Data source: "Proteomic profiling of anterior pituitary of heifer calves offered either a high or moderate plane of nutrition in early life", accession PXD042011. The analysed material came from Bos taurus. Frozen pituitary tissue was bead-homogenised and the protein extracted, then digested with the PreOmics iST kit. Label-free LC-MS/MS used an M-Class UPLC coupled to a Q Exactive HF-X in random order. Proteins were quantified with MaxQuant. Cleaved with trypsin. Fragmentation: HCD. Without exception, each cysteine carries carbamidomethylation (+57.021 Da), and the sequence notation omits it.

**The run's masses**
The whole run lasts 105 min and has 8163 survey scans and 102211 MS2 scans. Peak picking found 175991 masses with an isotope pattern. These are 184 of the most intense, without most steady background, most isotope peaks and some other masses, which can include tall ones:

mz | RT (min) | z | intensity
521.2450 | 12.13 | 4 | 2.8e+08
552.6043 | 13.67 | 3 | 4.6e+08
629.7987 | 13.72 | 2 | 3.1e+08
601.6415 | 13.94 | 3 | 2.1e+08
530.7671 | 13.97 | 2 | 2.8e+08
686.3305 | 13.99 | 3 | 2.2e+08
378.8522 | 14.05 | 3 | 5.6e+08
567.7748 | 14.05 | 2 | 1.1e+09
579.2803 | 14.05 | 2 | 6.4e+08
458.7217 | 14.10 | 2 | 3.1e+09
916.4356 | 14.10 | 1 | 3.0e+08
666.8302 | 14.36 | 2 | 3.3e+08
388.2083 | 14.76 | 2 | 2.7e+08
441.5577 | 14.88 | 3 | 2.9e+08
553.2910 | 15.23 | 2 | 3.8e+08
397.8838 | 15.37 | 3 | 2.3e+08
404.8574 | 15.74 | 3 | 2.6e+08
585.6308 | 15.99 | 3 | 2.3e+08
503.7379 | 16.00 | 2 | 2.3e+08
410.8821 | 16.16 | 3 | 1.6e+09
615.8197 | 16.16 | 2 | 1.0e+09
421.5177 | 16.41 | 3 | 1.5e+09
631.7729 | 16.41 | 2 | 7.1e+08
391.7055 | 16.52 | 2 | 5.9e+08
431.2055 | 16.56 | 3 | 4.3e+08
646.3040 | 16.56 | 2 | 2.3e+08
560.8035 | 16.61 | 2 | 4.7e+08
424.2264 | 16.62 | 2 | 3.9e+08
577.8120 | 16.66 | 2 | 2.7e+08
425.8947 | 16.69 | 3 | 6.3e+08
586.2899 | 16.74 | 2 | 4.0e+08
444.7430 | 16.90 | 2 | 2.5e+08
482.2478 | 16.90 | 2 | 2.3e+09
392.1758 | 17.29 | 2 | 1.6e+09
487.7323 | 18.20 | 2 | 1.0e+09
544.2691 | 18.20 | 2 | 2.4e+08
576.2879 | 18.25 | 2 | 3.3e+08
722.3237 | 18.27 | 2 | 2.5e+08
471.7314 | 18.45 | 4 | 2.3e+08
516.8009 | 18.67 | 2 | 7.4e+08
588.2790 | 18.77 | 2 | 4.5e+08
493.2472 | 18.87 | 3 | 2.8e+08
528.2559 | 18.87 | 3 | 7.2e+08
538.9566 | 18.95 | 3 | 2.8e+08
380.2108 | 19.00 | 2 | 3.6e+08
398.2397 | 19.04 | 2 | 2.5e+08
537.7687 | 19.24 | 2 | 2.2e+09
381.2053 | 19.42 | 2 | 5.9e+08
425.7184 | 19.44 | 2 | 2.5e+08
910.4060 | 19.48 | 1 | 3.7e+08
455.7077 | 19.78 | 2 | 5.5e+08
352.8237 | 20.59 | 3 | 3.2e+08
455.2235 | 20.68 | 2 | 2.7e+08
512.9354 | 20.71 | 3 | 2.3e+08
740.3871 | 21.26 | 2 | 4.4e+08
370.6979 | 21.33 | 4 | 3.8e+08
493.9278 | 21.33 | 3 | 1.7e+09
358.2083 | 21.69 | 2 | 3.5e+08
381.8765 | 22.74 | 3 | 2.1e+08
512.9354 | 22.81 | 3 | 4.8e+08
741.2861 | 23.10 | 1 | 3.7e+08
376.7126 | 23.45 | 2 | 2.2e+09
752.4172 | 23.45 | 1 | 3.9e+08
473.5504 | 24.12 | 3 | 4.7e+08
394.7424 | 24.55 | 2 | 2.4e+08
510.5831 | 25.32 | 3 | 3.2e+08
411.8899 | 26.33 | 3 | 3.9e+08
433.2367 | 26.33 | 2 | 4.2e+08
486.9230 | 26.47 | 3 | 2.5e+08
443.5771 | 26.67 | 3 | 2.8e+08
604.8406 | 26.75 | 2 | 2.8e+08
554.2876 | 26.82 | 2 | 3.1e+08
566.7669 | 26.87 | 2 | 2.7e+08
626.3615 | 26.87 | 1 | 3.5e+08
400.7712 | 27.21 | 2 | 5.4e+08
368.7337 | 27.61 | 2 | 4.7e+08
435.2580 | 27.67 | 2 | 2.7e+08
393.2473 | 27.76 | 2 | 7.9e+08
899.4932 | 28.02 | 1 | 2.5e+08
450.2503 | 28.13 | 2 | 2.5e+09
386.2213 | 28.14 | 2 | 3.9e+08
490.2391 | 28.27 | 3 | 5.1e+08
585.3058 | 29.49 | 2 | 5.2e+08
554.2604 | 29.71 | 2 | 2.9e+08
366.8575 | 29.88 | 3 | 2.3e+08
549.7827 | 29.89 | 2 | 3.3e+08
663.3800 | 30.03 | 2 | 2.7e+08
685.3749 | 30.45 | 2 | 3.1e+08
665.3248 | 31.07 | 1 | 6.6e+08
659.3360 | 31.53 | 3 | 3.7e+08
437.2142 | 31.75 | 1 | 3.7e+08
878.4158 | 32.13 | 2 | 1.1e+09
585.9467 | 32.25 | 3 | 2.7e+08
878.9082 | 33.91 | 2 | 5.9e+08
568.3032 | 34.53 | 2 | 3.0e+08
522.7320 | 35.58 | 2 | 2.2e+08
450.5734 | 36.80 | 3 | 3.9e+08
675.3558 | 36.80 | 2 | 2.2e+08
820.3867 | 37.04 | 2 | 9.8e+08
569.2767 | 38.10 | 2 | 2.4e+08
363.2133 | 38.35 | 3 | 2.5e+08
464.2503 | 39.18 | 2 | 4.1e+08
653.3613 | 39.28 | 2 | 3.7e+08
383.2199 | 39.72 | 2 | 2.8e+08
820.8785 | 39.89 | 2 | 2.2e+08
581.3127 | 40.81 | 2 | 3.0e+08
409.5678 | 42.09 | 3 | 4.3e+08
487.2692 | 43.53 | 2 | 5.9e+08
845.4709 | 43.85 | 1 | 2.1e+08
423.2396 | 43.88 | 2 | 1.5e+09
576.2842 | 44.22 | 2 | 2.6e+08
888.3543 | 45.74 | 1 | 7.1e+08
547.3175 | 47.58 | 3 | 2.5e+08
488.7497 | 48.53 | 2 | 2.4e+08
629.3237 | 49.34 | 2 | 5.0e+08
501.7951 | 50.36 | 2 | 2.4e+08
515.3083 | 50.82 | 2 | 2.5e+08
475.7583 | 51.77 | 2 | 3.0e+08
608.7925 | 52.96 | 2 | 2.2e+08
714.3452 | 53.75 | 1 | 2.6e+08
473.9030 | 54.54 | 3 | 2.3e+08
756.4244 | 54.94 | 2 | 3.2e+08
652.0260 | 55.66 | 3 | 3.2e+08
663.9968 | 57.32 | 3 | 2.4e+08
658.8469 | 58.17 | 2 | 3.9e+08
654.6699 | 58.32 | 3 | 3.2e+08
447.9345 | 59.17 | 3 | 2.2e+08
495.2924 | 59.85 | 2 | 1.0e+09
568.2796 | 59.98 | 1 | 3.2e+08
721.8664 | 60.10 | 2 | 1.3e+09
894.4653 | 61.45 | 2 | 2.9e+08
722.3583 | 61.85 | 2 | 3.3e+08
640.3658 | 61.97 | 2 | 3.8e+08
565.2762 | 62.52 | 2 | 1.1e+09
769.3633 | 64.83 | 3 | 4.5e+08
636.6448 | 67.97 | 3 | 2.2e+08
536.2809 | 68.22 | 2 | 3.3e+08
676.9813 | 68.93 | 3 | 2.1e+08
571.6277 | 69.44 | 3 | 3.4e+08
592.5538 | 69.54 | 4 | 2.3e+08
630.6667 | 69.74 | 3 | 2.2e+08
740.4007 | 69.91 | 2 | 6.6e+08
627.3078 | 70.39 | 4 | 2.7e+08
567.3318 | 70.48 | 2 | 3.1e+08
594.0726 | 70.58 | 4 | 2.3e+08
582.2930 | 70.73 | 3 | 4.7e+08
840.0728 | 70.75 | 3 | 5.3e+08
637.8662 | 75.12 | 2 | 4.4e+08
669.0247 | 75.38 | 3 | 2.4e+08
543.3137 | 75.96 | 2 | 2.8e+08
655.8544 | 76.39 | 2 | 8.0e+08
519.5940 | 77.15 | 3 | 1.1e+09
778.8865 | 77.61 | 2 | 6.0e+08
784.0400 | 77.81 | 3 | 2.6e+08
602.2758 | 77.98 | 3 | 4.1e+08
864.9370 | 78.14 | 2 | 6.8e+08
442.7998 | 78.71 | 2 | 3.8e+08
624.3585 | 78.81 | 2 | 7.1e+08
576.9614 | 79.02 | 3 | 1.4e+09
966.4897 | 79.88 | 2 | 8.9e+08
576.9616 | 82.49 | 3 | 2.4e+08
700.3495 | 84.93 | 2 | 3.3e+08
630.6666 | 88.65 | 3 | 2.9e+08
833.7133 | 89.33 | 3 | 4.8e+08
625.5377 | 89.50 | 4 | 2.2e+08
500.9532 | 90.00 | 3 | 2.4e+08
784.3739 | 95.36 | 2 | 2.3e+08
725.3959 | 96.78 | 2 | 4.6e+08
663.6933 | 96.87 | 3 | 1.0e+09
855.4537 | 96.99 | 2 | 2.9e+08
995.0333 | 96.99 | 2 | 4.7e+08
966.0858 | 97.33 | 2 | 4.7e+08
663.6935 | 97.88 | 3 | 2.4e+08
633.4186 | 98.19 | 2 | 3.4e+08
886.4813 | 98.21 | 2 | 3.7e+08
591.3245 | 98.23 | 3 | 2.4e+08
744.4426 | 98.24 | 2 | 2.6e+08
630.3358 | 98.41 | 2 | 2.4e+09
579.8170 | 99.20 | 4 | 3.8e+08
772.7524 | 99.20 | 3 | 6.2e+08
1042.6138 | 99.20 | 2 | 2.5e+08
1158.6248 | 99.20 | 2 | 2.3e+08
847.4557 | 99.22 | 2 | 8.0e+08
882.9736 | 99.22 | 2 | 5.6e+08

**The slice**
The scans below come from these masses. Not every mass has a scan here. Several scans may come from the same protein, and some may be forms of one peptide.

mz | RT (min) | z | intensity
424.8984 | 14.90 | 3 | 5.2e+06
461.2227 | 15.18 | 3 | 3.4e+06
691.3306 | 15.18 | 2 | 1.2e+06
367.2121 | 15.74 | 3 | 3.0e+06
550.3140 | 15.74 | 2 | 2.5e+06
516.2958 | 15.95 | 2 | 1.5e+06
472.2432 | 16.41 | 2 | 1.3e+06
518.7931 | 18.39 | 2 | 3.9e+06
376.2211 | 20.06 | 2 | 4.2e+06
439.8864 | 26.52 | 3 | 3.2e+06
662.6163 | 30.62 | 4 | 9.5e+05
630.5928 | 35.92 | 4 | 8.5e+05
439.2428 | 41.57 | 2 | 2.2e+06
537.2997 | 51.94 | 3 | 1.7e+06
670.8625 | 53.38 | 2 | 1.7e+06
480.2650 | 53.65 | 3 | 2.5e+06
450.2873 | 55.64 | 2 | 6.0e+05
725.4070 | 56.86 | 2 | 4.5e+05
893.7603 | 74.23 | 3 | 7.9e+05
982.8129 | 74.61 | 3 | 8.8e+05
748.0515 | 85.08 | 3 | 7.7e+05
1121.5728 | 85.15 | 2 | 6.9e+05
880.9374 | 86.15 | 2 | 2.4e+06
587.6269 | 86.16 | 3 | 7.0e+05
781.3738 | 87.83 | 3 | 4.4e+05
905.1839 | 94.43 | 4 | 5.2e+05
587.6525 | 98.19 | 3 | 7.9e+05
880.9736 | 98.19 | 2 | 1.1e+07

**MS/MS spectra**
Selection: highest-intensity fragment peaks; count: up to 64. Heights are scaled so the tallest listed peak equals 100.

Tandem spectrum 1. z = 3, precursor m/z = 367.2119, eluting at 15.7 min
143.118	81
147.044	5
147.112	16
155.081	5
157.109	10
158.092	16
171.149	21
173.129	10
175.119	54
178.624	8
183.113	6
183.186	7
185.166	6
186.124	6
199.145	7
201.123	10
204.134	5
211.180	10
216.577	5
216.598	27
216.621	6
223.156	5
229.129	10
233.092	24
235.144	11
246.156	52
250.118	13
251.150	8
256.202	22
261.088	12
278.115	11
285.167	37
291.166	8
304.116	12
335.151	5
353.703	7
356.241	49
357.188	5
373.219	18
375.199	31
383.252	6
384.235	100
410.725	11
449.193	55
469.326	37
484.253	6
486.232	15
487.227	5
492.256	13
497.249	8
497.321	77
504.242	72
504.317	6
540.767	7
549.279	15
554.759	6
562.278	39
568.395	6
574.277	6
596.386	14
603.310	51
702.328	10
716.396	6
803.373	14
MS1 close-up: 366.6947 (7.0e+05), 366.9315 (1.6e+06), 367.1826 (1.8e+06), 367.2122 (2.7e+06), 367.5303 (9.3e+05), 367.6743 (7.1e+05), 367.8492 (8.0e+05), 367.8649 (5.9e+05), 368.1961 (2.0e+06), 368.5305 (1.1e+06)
What it could be: {"RQVLVEEAR": 0.99}
Source protein: small monomeric GTPase (RALB, F6PWS3)
Fragment assignments:
m/z 157.109: y1-H2O
m/z 158.092: y1-NH3
m/z 175.119: y1
m/z 229.129: y2-NH3
m/z 246.156: y2
m/z 285.167: b2
m/z 356.241: a3
m/z 357.188: y3-H2O
m/z 375.199: y3
m/z 384.235: b3
m/z 469.326: a4
m/z 486.232: y4-H2O
m/z 497.321: b4
m/z 504.242: y4
m/z 568.395: a5
m/z 596.386: b5
m/z 603.310: y5
m/z 716.396: y6

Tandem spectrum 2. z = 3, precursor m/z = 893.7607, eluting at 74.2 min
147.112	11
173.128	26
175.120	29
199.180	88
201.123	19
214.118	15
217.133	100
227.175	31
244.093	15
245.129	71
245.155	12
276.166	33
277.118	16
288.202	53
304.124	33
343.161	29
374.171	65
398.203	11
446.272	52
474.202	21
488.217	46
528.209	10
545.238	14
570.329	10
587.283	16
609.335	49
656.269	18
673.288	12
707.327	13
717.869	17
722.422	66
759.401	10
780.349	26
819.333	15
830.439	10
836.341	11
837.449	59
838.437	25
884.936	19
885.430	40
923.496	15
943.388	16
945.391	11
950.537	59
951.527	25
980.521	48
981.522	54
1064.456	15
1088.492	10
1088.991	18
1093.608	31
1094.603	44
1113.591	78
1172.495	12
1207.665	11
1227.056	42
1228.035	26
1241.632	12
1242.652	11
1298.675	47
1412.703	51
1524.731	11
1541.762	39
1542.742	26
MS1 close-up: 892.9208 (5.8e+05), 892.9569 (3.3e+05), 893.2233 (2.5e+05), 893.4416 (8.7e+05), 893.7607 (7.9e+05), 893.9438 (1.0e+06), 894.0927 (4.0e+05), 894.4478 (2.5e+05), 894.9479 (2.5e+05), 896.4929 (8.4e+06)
What it could be: {"LLGGYDQYGYDGRDYLALNEDLR": 0.60, "LLGGYDQYGYDGRDYIALNEDLR": 0.30}
Source protein: MHC class I antigen (4221.1, O77973)
Fragment assignments (first sequence):
m/z 175.120: y1
m/z 199.180: a2
m/z 227.175: b2
m/z 288.202: y2
m/z 717.869: y12 2+
m/z 759.401: y6
m/z 830.439: y7
m/z 885.430: y15 2+
m/z 1088.492: y18 2+
m/z 1088.991: y18 2+ isotope
m/z 1227.056: y21 2+

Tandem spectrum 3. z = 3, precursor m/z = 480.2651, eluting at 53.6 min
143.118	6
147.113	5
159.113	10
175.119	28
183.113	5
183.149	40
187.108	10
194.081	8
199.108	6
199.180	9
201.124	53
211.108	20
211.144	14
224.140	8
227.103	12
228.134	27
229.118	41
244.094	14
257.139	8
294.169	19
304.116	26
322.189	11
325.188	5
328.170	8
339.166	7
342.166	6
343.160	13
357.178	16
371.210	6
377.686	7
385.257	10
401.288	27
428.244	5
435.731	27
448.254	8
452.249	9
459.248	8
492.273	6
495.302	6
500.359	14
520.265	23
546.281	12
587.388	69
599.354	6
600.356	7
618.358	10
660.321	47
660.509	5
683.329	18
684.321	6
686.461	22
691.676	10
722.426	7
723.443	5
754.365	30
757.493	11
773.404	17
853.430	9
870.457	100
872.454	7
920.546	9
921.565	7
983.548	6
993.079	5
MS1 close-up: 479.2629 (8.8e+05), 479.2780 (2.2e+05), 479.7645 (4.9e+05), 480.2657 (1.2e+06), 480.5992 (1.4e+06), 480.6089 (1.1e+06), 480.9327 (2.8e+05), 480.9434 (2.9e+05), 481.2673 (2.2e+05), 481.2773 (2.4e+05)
What it could be: {"VQDIIPINSHFR": 0.99}
Source protein: Inositol polyphosphate 5-phosphatase OCRL (OCRL, A0A3Q1N3L2)
Fragment assignments:
m/z 175.119: y1
m/z 211.108: b2-NH3
m/z 228.134: b2
m/z 322.189: y2
m/z 325.188: internal PIN
m/z 343.160: b3
m/z 357.178: internal QDI
m/z 435.731: y7 2+
m/z 459.248: y3
m/z 492.273: y8 2+
m/z 546.281: y4
m/z 660.321: y5
m/z 773.404: y6
m/z 853.430: y7-NH3
m/z 870.457: y7
m/z 983.548: y8
Another precursor seems to contribute: RHPEYAVSVLLR (3+, m/z 480.61): b2 294.169, y3 401.288, b4 520.265, y5 587.388, b5 683.329, y6 686.461, b6 754.365, y7 757.493

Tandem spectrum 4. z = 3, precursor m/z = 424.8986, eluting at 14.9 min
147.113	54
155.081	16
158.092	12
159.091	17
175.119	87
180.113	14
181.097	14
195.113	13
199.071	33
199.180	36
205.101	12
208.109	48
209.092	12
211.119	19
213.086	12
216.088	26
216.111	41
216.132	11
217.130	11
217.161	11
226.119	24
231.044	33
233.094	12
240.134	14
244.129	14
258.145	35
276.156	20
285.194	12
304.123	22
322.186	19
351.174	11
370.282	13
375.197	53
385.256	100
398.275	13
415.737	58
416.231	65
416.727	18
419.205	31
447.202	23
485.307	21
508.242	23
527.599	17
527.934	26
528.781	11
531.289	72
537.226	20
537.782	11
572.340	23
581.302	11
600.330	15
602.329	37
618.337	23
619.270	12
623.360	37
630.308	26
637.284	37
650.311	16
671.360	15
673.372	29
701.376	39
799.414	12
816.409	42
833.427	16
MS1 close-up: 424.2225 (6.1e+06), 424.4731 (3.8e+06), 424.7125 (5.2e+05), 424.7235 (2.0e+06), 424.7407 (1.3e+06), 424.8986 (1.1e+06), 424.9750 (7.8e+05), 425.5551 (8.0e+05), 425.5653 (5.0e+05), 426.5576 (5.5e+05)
What it could be: {"RKWEAAGVAER": 0.99}
Source protein: MHC class I antigen (4221.1, O77973)
Fragment assignments:
m/z 158.092: y1-NH3
m/z 159.091: imm W
m/z 175.119: y1
m/z 375.197: y3
m/z 531.289: y5
m/z 600.330: b4
m/z 602.329: y6
m/z 671.360: b5
m/z 673.372: y7
m/z 799.414: b7

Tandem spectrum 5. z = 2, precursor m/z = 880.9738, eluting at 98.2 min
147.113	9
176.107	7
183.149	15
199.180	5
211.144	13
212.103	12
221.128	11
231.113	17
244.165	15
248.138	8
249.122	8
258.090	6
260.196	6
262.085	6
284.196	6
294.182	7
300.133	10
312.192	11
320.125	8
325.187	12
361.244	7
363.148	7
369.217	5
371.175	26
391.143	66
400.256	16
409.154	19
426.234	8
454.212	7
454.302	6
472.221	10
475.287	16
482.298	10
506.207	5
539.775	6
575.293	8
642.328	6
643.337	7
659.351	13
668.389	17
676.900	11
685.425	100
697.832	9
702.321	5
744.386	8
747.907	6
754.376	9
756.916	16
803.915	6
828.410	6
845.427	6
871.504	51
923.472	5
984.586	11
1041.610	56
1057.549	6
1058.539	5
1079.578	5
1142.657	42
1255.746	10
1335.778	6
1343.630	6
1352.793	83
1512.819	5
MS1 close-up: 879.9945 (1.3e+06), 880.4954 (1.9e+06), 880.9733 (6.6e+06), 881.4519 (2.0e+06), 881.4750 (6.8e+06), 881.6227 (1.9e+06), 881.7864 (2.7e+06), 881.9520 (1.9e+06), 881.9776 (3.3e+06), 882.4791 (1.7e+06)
What it could be: {"FTCPLTGLWPINTLK": 0.99}
Source protein: Beta-2-glycoprotein 1 (APOH, P17690)
Fragment assignments:
m/z 147.113: y1
m/z 183.149: internal PL-CO
m/z 211.144: internal PL
m/z 221.128: a2
m/z 231.113: b2-H2O
m/z 249.122: b2
m/z 258.090: internal CP
m/z 260.196: y2
m/z 262.085: internal TC
m/z 294.182: internal PLT-H2O
m/z 312.192: internal PLT
m/z 325.187: internal PIN
m/z 361.244: y3
m/z 371.175: internal CPL
m/z 391.143: b3-H2O
m/z 409.154: b3
m/z 426.234: internal PINT
m/z 472.221: internal TCPL
m/z 475.287: y4
m/z 482.298: internal PLTGL
m/z 506.207: b4
m/z 676.900: y12 2+
m/z 685.425: y6
m/z 747.907: y13-H2O 2+
m/z 756.916: y13 2+
m/z 871.504: y7
m/z 984.586: y8
m/z 1041.610: y9
m/z 1142.657: y10
m/z 1255.746: y11
m/z 1335.778: y12-NH3
m/z 1352.793: y12
m/z 1512.819: y13

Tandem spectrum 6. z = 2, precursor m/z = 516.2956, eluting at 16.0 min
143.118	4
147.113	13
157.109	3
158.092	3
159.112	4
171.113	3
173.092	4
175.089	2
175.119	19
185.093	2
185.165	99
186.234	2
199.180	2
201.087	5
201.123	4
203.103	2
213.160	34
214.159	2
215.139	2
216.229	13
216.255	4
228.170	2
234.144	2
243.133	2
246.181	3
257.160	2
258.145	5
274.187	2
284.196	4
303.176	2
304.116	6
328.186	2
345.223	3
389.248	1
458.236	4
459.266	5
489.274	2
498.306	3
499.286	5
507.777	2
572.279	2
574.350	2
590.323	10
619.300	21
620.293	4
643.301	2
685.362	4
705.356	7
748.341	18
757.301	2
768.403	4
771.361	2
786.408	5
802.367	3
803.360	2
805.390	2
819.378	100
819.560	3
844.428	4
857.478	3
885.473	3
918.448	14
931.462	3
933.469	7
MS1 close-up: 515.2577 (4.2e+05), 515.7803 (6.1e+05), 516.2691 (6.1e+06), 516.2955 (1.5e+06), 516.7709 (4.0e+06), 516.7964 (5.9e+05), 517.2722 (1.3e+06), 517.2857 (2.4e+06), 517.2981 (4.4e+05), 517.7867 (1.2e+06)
What it could be: {"RSVDGGLTVK": 0.90}
Source protein: Afadin (AFDN, A0A3Q1M9W3)
Fragment assignments:
m/z 147.113: y1
m/z 228.170: y2-H2O
m/z 246.181: y2
m/z 458.236: b4
m/z 507.777: precursor-NH3 2+
m/z 572.279: b6
m/z 574.350: y6
m/z 685.362: b7
m/z 768.403: b8-H2O
m/z 786.408: b8
m/z 857.478: y9-H2O
m/z 885.473: b9

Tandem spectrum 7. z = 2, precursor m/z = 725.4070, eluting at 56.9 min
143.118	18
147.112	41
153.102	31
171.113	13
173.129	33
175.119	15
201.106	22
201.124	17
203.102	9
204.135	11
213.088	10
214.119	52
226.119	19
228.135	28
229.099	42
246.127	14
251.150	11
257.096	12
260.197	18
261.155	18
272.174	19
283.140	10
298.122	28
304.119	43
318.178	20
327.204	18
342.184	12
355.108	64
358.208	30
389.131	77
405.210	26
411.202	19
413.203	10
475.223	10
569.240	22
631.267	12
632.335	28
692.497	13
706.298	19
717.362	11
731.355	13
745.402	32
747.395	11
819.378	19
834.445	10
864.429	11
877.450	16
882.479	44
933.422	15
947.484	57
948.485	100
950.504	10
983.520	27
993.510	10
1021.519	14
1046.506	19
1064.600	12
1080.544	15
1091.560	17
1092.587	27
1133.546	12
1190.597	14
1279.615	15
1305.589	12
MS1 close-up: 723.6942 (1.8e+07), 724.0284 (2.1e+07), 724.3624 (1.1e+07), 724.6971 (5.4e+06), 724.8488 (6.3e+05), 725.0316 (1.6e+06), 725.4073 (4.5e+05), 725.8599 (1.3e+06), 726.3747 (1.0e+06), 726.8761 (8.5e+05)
What it could be: {"VNLLQEHLQDLK": 0.90}
Source protein: Niban apoptosis regulator 1 (NIBAN1, F1N2F1)
Fragment assignments:
m/z 147.112: y1
m/z 214.119: b2
m/z 260.197: y2
m/z 327.204: b3
m/z 834.445: b7
m/z 882.479: y7
m/z 993.510: y8-NH3

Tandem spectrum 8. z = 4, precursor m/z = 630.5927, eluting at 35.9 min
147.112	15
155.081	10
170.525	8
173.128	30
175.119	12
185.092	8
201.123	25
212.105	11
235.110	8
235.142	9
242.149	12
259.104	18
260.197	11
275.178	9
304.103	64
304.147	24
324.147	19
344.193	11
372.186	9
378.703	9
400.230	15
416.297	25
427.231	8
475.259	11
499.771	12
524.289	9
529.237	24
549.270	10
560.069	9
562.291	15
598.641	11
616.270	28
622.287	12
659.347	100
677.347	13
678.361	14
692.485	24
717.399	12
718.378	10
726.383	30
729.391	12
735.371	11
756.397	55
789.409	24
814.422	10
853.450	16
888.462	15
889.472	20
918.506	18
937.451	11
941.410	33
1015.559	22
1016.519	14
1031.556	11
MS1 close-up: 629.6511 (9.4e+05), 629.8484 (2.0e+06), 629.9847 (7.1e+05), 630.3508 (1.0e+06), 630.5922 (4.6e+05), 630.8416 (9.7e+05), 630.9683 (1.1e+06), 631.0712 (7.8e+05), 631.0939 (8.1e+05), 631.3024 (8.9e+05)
What it could be: {"ISLQNQPIGVHREPPPPPSSVNR": 0.90}
Source protein: Inositol polyphosphate 5-phosphatase OCRL (OCRL, A0A3Q1N3L2)
Fragment assignments:
m/z 173.128: a2
m/z 175.119: y1
m/z 201.123: b2
m/z 378.703: y7 2+
m/z 427.231: y8 2+
m/z 475.259: y4
m/z 524.289: y10 2+
m/z 562.291: y5
m/z 659.347: y6
m/z 726.383: y13-H2O 2+
m/z 735.371: y13 2+
m/z 756.397: y7
m/z 853.450: y8
m/z 918.506: y17 2+

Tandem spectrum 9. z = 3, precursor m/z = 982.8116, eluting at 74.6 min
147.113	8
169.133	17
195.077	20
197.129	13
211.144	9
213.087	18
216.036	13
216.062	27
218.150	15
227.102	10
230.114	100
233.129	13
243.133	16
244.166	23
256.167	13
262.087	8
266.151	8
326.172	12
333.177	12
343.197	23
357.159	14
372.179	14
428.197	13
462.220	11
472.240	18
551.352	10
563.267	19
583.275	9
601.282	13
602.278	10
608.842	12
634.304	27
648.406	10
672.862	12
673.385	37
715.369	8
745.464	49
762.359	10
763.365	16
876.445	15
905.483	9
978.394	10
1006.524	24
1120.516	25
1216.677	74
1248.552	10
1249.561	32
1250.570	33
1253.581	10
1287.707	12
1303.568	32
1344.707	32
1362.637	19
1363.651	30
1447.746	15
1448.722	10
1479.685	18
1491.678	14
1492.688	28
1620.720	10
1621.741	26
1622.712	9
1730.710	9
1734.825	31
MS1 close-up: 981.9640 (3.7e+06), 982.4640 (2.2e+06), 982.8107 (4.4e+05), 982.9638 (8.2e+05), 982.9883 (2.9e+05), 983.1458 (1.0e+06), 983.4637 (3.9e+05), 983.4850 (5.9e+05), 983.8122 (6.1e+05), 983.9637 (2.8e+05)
What it could be: {"CTEEGKWSPDLPVCAPITCPPPPIPK": 0.99}
Source protein: Beta-2-glycoprotein 1 (APOH, P17690)
Fragment assignments:
m/z 147.113: y1
m/z 244.166: y2
m/z 262.087: b2
m/z 326.172: internal PDL
m/z 357.159: internal PVC
m/z 428.197: internal PVCA
m/z 551.352: y5
m/z 608.842: y11 2+
m/z 648.406: y6
m/z 715.369: y13-H2O 2+
m/z 745.464: y7
m/z 905.483: y8
m/z 978.394: b8
m/z 1006.524: y9
m/z 1216.677: y11
m/z 1287.707: y12
m/z 1303.568: b11
m/z 1447.746: y13

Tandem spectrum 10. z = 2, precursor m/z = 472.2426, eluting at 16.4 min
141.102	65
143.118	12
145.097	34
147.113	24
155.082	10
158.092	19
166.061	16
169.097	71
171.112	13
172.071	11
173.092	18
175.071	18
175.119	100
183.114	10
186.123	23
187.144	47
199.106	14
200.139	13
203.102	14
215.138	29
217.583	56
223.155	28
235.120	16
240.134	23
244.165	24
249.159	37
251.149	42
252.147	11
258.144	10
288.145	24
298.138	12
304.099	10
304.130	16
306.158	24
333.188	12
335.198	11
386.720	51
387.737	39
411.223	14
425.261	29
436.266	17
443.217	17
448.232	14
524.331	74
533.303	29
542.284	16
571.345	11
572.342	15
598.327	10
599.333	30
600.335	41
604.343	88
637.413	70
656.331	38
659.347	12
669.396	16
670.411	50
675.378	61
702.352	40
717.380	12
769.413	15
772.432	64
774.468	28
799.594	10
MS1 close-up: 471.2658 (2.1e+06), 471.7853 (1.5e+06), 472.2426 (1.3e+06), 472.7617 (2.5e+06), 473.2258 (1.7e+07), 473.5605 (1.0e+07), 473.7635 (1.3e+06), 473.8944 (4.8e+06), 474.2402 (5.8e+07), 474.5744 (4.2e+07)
What it could be: {"SSLNVHMR": 0.90}
Source protein: Zinc finger and BTB domain-containing protein 20 (ZBTB20, F1MDT4)
Fragment assignments:
m/z 158.092: y1-NH3
m/z 175.071: b2
m/z 175.119: y1
m/z 306.158: y2
m/z 443.217: y3
m/z 542.284: y4
m/z 656.331: y5
m/z 769.413: y6
Another precursor seems to contribute: TAPAASLASR (2+, m/z 472.76): b2 173.092, y3 333.188, y5 533.303, y6 604.343, y7 675.378, y8 772.432

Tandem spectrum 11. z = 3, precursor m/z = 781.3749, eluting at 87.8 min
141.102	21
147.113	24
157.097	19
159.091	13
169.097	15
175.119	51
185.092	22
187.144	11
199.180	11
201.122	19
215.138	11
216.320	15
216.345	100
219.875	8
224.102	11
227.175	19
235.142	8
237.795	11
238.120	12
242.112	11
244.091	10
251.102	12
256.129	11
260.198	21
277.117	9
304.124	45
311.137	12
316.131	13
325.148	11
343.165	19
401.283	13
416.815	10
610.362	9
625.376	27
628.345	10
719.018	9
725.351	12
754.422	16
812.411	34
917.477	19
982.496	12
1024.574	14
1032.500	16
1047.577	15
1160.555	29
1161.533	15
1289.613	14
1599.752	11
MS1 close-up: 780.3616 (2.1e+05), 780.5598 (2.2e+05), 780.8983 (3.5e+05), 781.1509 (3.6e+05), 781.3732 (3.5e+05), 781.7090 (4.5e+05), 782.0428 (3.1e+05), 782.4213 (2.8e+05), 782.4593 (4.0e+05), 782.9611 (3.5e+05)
What it could be: {"SPGTWTIYFEGADYESHLLR": 0.99}
Source protein: Afadin (AFDN, A0A3Q1M9W3)
Fragment assignments:
m/z 157.097: a2
m/z 159.091: imm W
m/z 175.119: y1
m/z 185.092: b2
m/z 224.102: b3-H2O
m/z 238.120: internal PGT-H2O
m/z 242.112: b3
m/z 244.091: internal GAD
m/z 256.129: internal PGT
m/z 325.148: b4-H2O
m/z 343.165: b4
m/z 401.283: y3
m/z 625.376: y5
m/z 725.351: b7-H2O
m/z 754.422: y6
m/z 917.477: y7
m/z 1032.500: y8
m/z 1160.555: y10
m/z 1289.613: y11
m/z 1599.752: y13

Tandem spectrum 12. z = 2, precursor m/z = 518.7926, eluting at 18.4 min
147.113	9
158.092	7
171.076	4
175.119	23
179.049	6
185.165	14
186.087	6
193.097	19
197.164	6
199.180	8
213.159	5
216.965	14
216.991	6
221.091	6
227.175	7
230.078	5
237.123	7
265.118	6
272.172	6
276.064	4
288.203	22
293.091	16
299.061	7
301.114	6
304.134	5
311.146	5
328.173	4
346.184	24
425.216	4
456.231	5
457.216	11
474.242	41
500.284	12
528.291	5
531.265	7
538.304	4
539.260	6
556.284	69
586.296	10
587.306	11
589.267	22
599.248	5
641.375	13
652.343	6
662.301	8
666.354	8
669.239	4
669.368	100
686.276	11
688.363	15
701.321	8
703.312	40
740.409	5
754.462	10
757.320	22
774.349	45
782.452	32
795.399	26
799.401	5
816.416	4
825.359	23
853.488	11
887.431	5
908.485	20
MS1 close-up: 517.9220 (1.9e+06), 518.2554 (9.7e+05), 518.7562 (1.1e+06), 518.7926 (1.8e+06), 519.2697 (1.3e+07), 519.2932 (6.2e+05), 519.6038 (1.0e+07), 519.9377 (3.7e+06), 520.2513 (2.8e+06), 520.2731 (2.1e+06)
What it could be: {"KLEQLYSR": 0.90}
Source protein: DCN1-like protein (DCUN1D1, A0A3Q1MAB7)
Fragment assignments:
m/z 158.092: y1-NH3
m/z 175.119: y1
m/z 425.216: y3
m/z 538.304: y4
m/z 666.354: y5
m/z 795.399: y6
m/z 908.485: y7
Another precursor seems to contribute: NGRVEIIANDQGNR (3+, m/z 519.27): b3 328.173, y3 346.184, y4 474.242, b5 556.284, y5 589.267, b6 669.368, y6 703.312, y7 774.349, b7 782.452, b8 853.488, y8 887.431

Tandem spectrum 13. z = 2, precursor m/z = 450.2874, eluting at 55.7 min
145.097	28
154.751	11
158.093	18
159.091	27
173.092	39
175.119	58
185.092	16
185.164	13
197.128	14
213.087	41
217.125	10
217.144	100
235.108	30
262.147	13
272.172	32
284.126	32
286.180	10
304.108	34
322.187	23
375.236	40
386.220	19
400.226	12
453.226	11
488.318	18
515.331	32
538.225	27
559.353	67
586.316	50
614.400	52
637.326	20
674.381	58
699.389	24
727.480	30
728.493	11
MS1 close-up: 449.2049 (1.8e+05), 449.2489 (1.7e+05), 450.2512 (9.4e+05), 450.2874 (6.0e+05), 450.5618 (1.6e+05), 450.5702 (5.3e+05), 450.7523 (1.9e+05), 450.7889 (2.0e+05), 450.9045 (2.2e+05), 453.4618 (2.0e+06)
What it could be: {"TAIVNILR": 0.95}
Source protein: Poly(ADP-ribose) polymerase family member 9 (PARP9, F6R6Y8)
Fragment assignments:
m/z 145.097: a2
m/z 158.093: y1-NH3
m/z 173.092: b2
m/z 175.119: y1
m/z 286.180: b3
m/z 515.331: y4
m/z 614.400: y5
m/z 727.480: y6

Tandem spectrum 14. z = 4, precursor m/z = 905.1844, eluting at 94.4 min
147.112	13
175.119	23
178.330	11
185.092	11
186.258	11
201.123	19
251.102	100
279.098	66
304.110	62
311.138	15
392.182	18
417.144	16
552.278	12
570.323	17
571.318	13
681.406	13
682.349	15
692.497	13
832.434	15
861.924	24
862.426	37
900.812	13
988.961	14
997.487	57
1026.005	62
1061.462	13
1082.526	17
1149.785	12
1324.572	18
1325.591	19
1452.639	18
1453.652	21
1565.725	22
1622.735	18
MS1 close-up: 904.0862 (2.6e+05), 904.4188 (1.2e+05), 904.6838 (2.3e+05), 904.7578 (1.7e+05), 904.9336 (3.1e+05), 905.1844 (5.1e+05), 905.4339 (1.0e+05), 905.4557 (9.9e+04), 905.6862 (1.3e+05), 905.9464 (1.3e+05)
What it could be: {"DYLGDFIEHYAQLGPSSPEQVAAAAGAEEGGGPRR via the M+2 peak": 0.60}
Source protein: Purine rich element binding protein B (PURB, A0A3Q1MCZ1), if the peptide is right
Fragment assignments:
m/z 175.119: y1
m/z 185.092: internal PS
m/z 251.102: a2
m/z 279.098: b2
m/z 392.182: b3
m/z 861.924: y18 2+
m/z 862.426: y18 2+ isotope
m/z 988.961: y21-NH3 2+
m/z 997.487: y21 2+
m/z 1026.005: y22 2+
m/z 1082.526: y23 2+
m/z 1324.572: b11
m/z 1452.639: b12
m/z 1453.652: b12 isotope
m/z 1565.725: b13
m/z 1622.735: b14

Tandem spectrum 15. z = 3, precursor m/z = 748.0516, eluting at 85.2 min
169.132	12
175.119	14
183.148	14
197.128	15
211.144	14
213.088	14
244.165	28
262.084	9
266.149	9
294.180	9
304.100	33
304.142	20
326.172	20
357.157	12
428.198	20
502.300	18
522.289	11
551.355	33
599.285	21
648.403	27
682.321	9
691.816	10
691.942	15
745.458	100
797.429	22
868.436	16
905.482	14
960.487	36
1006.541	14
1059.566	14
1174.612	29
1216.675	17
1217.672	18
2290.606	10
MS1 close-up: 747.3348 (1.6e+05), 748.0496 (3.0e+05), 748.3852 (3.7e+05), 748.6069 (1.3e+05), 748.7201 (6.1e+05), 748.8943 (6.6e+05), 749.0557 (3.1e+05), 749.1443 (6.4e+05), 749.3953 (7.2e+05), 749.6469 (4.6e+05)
Against scan 9, the neutral mass is about 704.28 Da lighter. Recurring here: that scan's y2, y5, y6, y7, y8, y9 and y11. Shifted by that mass: scan 9's b11 to 599.285 (b5 here).
What it could be: {"WSPDLPVCAPITCPPPPIPK": 0.90}
Source protein: Beta-2-glycoprotein 1 (APOH, P17690)
Fragment assignments:
m/z 244.165: y2
m/z 326.172: internal PDL
m/z 357.157: internal PVC
m/z 428.198: internal PVCA
m/z 502.300: internal PPPPI
m/z 522.289: internal PDLPV
m/z 551.355: y5
m/z 599.285: b5
m/z 648.403: y6
m/z 682.321: internal PDLPVC
m/z 745.458: y7
m/z 905.482: y8
m/z 1006.541: y9
m/z 1216.675: y11
m/z 1217.672: y11 isotope

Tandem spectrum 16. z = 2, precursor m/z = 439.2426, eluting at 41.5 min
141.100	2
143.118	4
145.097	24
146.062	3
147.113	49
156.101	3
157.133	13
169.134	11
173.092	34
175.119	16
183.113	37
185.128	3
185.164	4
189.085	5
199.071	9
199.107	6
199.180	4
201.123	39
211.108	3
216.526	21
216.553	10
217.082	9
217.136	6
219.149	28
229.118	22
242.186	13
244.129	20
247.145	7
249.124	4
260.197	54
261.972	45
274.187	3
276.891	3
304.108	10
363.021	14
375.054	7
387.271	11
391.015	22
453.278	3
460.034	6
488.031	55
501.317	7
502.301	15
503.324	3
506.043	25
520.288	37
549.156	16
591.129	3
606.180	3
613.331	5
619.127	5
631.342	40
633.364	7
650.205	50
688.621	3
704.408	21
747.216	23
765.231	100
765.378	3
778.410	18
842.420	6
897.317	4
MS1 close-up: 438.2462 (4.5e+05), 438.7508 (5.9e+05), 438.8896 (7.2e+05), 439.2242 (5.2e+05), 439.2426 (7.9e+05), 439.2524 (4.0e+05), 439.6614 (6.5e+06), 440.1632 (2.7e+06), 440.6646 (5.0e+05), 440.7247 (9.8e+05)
What it could be: {"VFEDIVR": 0.90}
Source protein: Inositol polyphosphate 5-phosphatase OCRL (OCRL, A0A3Q1N3L2)
Fragment assignments:
m/z 175.119: y1
m/z 219.149: a2
m/z 247.145: b2
m/z 274.187: y2
m/z 387.271: y3
m/z 502.301: y4
m/z 613.331: y5-H2O
m/z 631.342: y5
m/z 778.410: y6

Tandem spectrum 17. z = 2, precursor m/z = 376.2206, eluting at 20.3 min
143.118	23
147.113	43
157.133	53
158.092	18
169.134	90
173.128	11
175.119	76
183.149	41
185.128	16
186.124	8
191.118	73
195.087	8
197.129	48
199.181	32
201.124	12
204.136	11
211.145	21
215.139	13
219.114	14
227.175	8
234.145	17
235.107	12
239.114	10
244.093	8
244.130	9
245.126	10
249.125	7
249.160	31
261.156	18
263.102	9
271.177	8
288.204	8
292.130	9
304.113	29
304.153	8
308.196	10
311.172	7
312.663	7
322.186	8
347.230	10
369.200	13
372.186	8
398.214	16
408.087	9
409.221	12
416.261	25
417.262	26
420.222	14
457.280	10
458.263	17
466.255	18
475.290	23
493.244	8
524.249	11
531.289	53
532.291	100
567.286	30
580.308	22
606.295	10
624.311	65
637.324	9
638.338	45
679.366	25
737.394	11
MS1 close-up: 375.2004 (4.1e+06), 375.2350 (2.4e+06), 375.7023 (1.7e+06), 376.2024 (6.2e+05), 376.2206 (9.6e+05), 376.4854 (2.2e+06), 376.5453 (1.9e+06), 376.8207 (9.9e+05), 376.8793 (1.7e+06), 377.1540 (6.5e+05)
What it could be: none found

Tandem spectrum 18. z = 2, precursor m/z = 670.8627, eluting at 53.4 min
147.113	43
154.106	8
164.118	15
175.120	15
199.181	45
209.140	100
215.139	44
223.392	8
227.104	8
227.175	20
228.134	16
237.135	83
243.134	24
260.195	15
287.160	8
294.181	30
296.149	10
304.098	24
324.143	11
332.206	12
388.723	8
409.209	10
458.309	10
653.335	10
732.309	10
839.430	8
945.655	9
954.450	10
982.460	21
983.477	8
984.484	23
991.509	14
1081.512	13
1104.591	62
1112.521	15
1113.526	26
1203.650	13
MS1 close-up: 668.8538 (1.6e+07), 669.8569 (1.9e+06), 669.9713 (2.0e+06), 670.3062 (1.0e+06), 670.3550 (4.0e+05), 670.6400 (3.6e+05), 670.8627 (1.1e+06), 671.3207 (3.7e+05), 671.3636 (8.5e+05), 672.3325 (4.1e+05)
What it could be: {"HVINMCLNVIK": 0.99}
Source protein: COP9 signalosome complex subunit 1 (GPS1, A0AAA9S1F3)
Fragment assignments:
m/z 147.113: y1
m/z 209.140: a2
m/z 228.134: internal IN
m/z 237.135: b2
m/z 260.195: y2
m/z 332.206: b3-H2O
m/z 982.460: b8
m/z 991.509: y8
m/z 1104.591: y9
m/z 1203.650: y10

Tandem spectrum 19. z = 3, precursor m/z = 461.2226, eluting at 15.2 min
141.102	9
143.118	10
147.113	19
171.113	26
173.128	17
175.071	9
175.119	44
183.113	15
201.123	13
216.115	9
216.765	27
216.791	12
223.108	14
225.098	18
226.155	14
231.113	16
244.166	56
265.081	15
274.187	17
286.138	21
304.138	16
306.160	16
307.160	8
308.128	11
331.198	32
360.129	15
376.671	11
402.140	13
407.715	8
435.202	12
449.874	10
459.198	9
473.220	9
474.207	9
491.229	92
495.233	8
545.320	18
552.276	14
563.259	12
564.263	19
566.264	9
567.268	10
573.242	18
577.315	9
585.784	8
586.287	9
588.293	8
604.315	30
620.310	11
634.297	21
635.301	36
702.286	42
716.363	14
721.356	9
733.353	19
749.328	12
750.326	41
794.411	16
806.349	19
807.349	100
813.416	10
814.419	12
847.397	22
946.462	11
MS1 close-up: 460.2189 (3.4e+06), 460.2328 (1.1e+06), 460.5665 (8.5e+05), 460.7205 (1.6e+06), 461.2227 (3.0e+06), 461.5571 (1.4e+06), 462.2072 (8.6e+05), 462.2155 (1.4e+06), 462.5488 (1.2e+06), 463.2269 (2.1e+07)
What it could be: {"NPSHVNELCSPK": 0.99}
Source protein: Complement C4 (C4, P01030)
Fragment assignments:
m/z 147.113: y1
m/z 226.155: y2-H2O
m/z 244.166: y2
m/z 331.198: y3
m/z 473.220: y4-H2O
m/z 474.207: y4-NH3
m/z 491.229: y4
m/z 585.784: y10 2+
m/z 586.287: y10 2+ isotope
m/z 604.315: y5
m/z 733.353: y6
m/z 847.397: y7
m/z 946.462: y8
Another precursor seems to contribute: LGDAQEMR (2+, m/z 460.22): b2 171.113, y1 175.119, b3 286.138, y2 306.160, y3 435.202, y4 563.259, y5 634.297, y6 749.328, y7 806.349

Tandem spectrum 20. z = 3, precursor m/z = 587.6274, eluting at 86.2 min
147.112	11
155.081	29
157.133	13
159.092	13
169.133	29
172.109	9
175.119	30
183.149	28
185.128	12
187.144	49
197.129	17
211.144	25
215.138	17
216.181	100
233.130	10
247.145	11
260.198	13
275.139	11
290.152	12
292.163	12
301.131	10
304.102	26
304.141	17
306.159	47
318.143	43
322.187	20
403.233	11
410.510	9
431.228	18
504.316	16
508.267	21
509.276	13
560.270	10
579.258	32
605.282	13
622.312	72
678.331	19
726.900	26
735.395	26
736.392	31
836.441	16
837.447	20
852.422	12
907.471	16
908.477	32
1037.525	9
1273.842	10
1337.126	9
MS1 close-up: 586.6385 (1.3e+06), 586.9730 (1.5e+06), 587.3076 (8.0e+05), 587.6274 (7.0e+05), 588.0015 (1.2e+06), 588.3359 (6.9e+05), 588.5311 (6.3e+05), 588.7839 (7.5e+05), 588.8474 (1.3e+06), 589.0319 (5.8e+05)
What it could be: {"ALIQYFSPYVSADMR": 0.90}
Source protein: COP9 signalosome complex subunit 1 (GPS1, A0AAA9S1F3)
Fragment assignments:
m/z 157.133: a2
m/z 175.119: y1
m/z 185.128: b2
m/z 306.159: y2
m/z 579.258: y5
m/z 678.331: y6
m/z 736.392: b6

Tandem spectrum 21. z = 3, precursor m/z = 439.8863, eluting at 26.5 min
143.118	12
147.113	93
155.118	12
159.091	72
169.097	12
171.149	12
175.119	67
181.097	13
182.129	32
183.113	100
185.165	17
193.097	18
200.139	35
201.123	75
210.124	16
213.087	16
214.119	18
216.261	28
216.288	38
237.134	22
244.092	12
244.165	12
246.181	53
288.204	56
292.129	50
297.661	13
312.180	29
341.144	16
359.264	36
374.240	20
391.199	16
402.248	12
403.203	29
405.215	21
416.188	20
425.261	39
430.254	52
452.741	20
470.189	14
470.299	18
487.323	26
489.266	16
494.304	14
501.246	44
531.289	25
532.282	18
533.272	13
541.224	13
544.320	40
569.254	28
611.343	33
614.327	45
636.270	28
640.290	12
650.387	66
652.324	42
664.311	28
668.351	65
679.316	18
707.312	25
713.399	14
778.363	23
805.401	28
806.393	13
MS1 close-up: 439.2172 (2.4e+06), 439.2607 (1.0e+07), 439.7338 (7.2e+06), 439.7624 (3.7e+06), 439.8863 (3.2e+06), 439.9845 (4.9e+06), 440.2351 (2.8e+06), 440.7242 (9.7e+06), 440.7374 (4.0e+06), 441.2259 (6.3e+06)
What it could be: {"RDGSYGAWLHR": 0.99}
Source protein: Complement C4 (C4, P01030)
Fragment assignments:
m/z 159.091: imm W
m/z 175.119: y1
m/z 297.661: y4-NH3 2+
m/z 312.180: y2
m/z 416.188: b4
m/z 425.261: y3
m/z 611.343: y4
m/z 636.270: b6
m/z 679.316: a7
m/z 707.312: b7
Another precursor seems to contribute: VPDQEALVVHHENIR (4+, m/z 439.73): y2 288.204, y3 402.248, y4 531.289, b5 569.254, b6 640.290, y5 668.351, y6 805.401

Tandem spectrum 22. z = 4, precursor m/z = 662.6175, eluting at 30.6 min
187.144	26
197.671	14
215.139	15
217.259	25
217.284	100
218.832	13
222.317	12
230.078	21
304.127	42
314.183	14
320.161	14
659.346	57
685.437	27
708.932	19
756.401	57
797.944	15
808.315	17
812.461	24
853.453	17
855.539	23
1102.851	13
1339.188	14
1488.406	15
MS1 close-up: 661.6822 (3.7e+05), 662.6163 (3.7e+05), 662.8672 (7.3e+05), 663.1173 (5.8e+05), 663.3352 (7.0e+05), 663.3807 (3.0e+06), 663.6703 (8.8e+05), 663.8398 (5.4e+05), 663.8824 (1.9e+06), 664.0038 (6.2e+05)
Relative to scan 8, this peptide measures about 128.10 Da heavier. Recurring here: that scan's y6, y7 and y8.
What it could be: {"KISLQNQPIGVHREPPPPPSSVNR": 0.60}
Source protein: Inositol polyphosphate 5-phosphatase OCRL (OCRL, A0A3Q1N3L2), if the peptide is right
Fragment assignments:
m/z 659.346: y6
m/z 756.401: y7
m/z 812.461: b7
m/z 853.453: y8

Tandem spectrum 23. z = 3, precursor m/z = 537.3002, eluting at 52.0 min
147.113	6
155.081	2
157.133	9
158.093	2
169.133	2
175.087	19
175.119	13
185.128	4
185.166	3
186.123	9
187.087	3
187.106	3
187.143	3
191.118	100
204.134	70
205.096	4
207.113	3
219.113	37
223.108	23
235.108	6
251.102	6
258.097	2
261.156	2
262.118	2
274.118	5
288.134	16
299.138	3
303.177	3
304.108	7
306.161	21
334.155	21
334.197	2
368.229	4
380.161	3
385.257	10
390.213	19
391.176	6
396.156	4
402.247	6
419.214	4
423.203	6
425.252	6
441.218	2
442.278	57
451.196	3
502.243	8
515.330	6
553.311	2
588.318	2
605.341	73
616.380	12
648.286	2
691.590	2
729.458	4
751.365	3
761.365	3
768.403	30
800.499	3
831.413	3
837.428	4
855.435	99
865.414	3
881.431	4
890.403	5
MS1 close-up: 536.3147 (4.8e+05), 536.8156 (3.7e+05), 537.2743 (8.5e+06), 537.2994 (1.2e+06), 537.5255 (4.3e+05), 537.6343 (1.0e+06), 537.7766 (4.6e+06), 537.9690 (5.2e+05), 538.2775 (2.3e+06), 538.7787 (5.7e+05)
What it could be: {"GPLREPCALTLVQR": 0.90}
Source protein: Inositol polyphosphate 5-phosphatase OCRL (OCRL, A0A3Q1N3L2)
Fragment assignments:
m/z 155.081: b2
m/z 158.093: y1-NH3
m/z 175.119: y1
m/z 303.177: y2
m/z 402.247: y3
m/z 441.218: b8 2+
m/z 515.330: y4
m/z 553.311: b5
m/z 616.380: y5
m/z 729.458: y6
m/z 800.499: y7
m/z 881.431: b8

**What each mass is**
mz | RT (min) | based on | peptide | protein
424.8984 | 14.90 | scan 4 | RKWEAAGVAER | MHC class I antigen (O77973)
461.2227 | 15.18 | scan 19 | NPSHVNELCSPK | C4
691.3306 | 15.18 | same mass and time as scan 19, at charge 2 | NPSHVNELCSPK | C4
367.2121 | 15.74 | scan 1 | RQVLVEEAR | RALB
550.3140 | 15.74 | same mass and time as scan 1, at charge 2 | RQVLVEEAR | RALB
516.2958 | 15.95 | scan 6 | RSVDGGLTVK | AFDN
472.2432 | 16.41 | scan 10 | SSLNVHMR | ZBTB20
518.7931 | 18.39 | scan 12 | KLEQLYSR | DCUN1D1
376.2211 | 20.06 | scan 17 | unknown | -
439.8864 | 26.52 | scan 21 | RDGSYGAWLHR | C4
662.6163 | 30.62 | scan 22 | KISLQNQPIGVHREPPPPPSSVNR (uncertain) | OCRL, if the peptide is right
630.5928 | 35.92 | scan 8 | ISLQNQPIGVHREPPPPPSSVNR | OCRL
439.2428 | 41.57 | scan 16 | VFEDIVR | OCRL
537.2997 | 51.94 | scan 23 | GPLREPCALTLVQR | OCRL
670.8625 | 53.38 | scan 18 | HVINMCLNVIK | GPS1
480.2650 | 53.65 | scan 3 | VQDIIPINSHFR | OCRL
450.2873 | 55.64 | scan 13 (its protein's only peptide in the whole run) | TAIVNILR | PARP9 (rests on one peptide)
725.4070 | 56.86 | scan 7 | VNLLQEHLQDLK | NIBAN1
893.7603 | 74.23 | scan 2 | LLGGYDQYGYDGRDYLALNEDLR (I or L uncertain) | MHC class I antigen (O77973)
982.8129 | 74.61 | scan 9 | CTEEGKWSPDLPVCAPITCPPPPIPK | APOH
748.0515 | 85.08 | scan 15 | WSPDLPVCAPITCPPPPIPK | APOH
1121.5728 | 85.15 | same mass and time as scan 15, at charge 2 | WSPDLPVCAPITCPPPPIPK | APOH
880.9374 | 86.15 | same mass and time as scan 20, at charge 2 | ALIQYFSPYVSADMR | GPS1
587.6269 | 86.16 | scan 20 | ALIQYFSPYVSADMR | GPS1
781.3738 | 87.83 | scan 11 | SPGTWTIYFEGADYESHLLR | AFDN
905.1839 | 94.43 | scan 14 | DYLGDFIEHYAQLGPSSPEQVAAAAGAEEGGGPRR via the M+2 peak (uncertain) | PURB, if the peptide is right
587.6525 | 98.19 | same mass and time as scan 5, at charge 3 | FTCPLTGLWPINTLK | APOH
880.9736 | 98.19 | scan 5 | FTCPLTGLWPINTLK | APOH

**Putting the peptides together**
- Scans 2 and 4: 2 peptides of MHC class I antigen (4221.1, O77973). These scans cover residues 133-155 and 169-179 of its 361 residues.
- Scans 3, 8, 16 and 23: 4 peptides of Inositol polyphosphate 5-phosphatase OCRL (OCRL, A0A3Q1N3L2). These scans cover residues 19-32, 49-60, 161-183 and 509-515 of its 864 residues. Scan 22 may belong here too.
- Scans 5, 9 and 15: 3 peptides of Beta-2-glycoprotein 1 (APOH, P17690). These scans cover residues 64-78 and 124-149 of its 345 residues.
- Scans 6 and 11: 2 peptides of Afadin (AFDN, A0A3Q1M9W3). These scans cover residues 497-506 and 966-985 of its 1836 residues.
- Scans 18 and 20: 2 peptides of COP9 signalosome complex subunit 1 (GPS1, A0AAA9S1F3). These scans cover residues 416-426 and 592-606 of its 710 residues.
- Scans 19 and 21: 2 peptides of Complement C4 (C4, P01030). These scans cover residues 60-71 and 1060-1070 of its 1741 residues.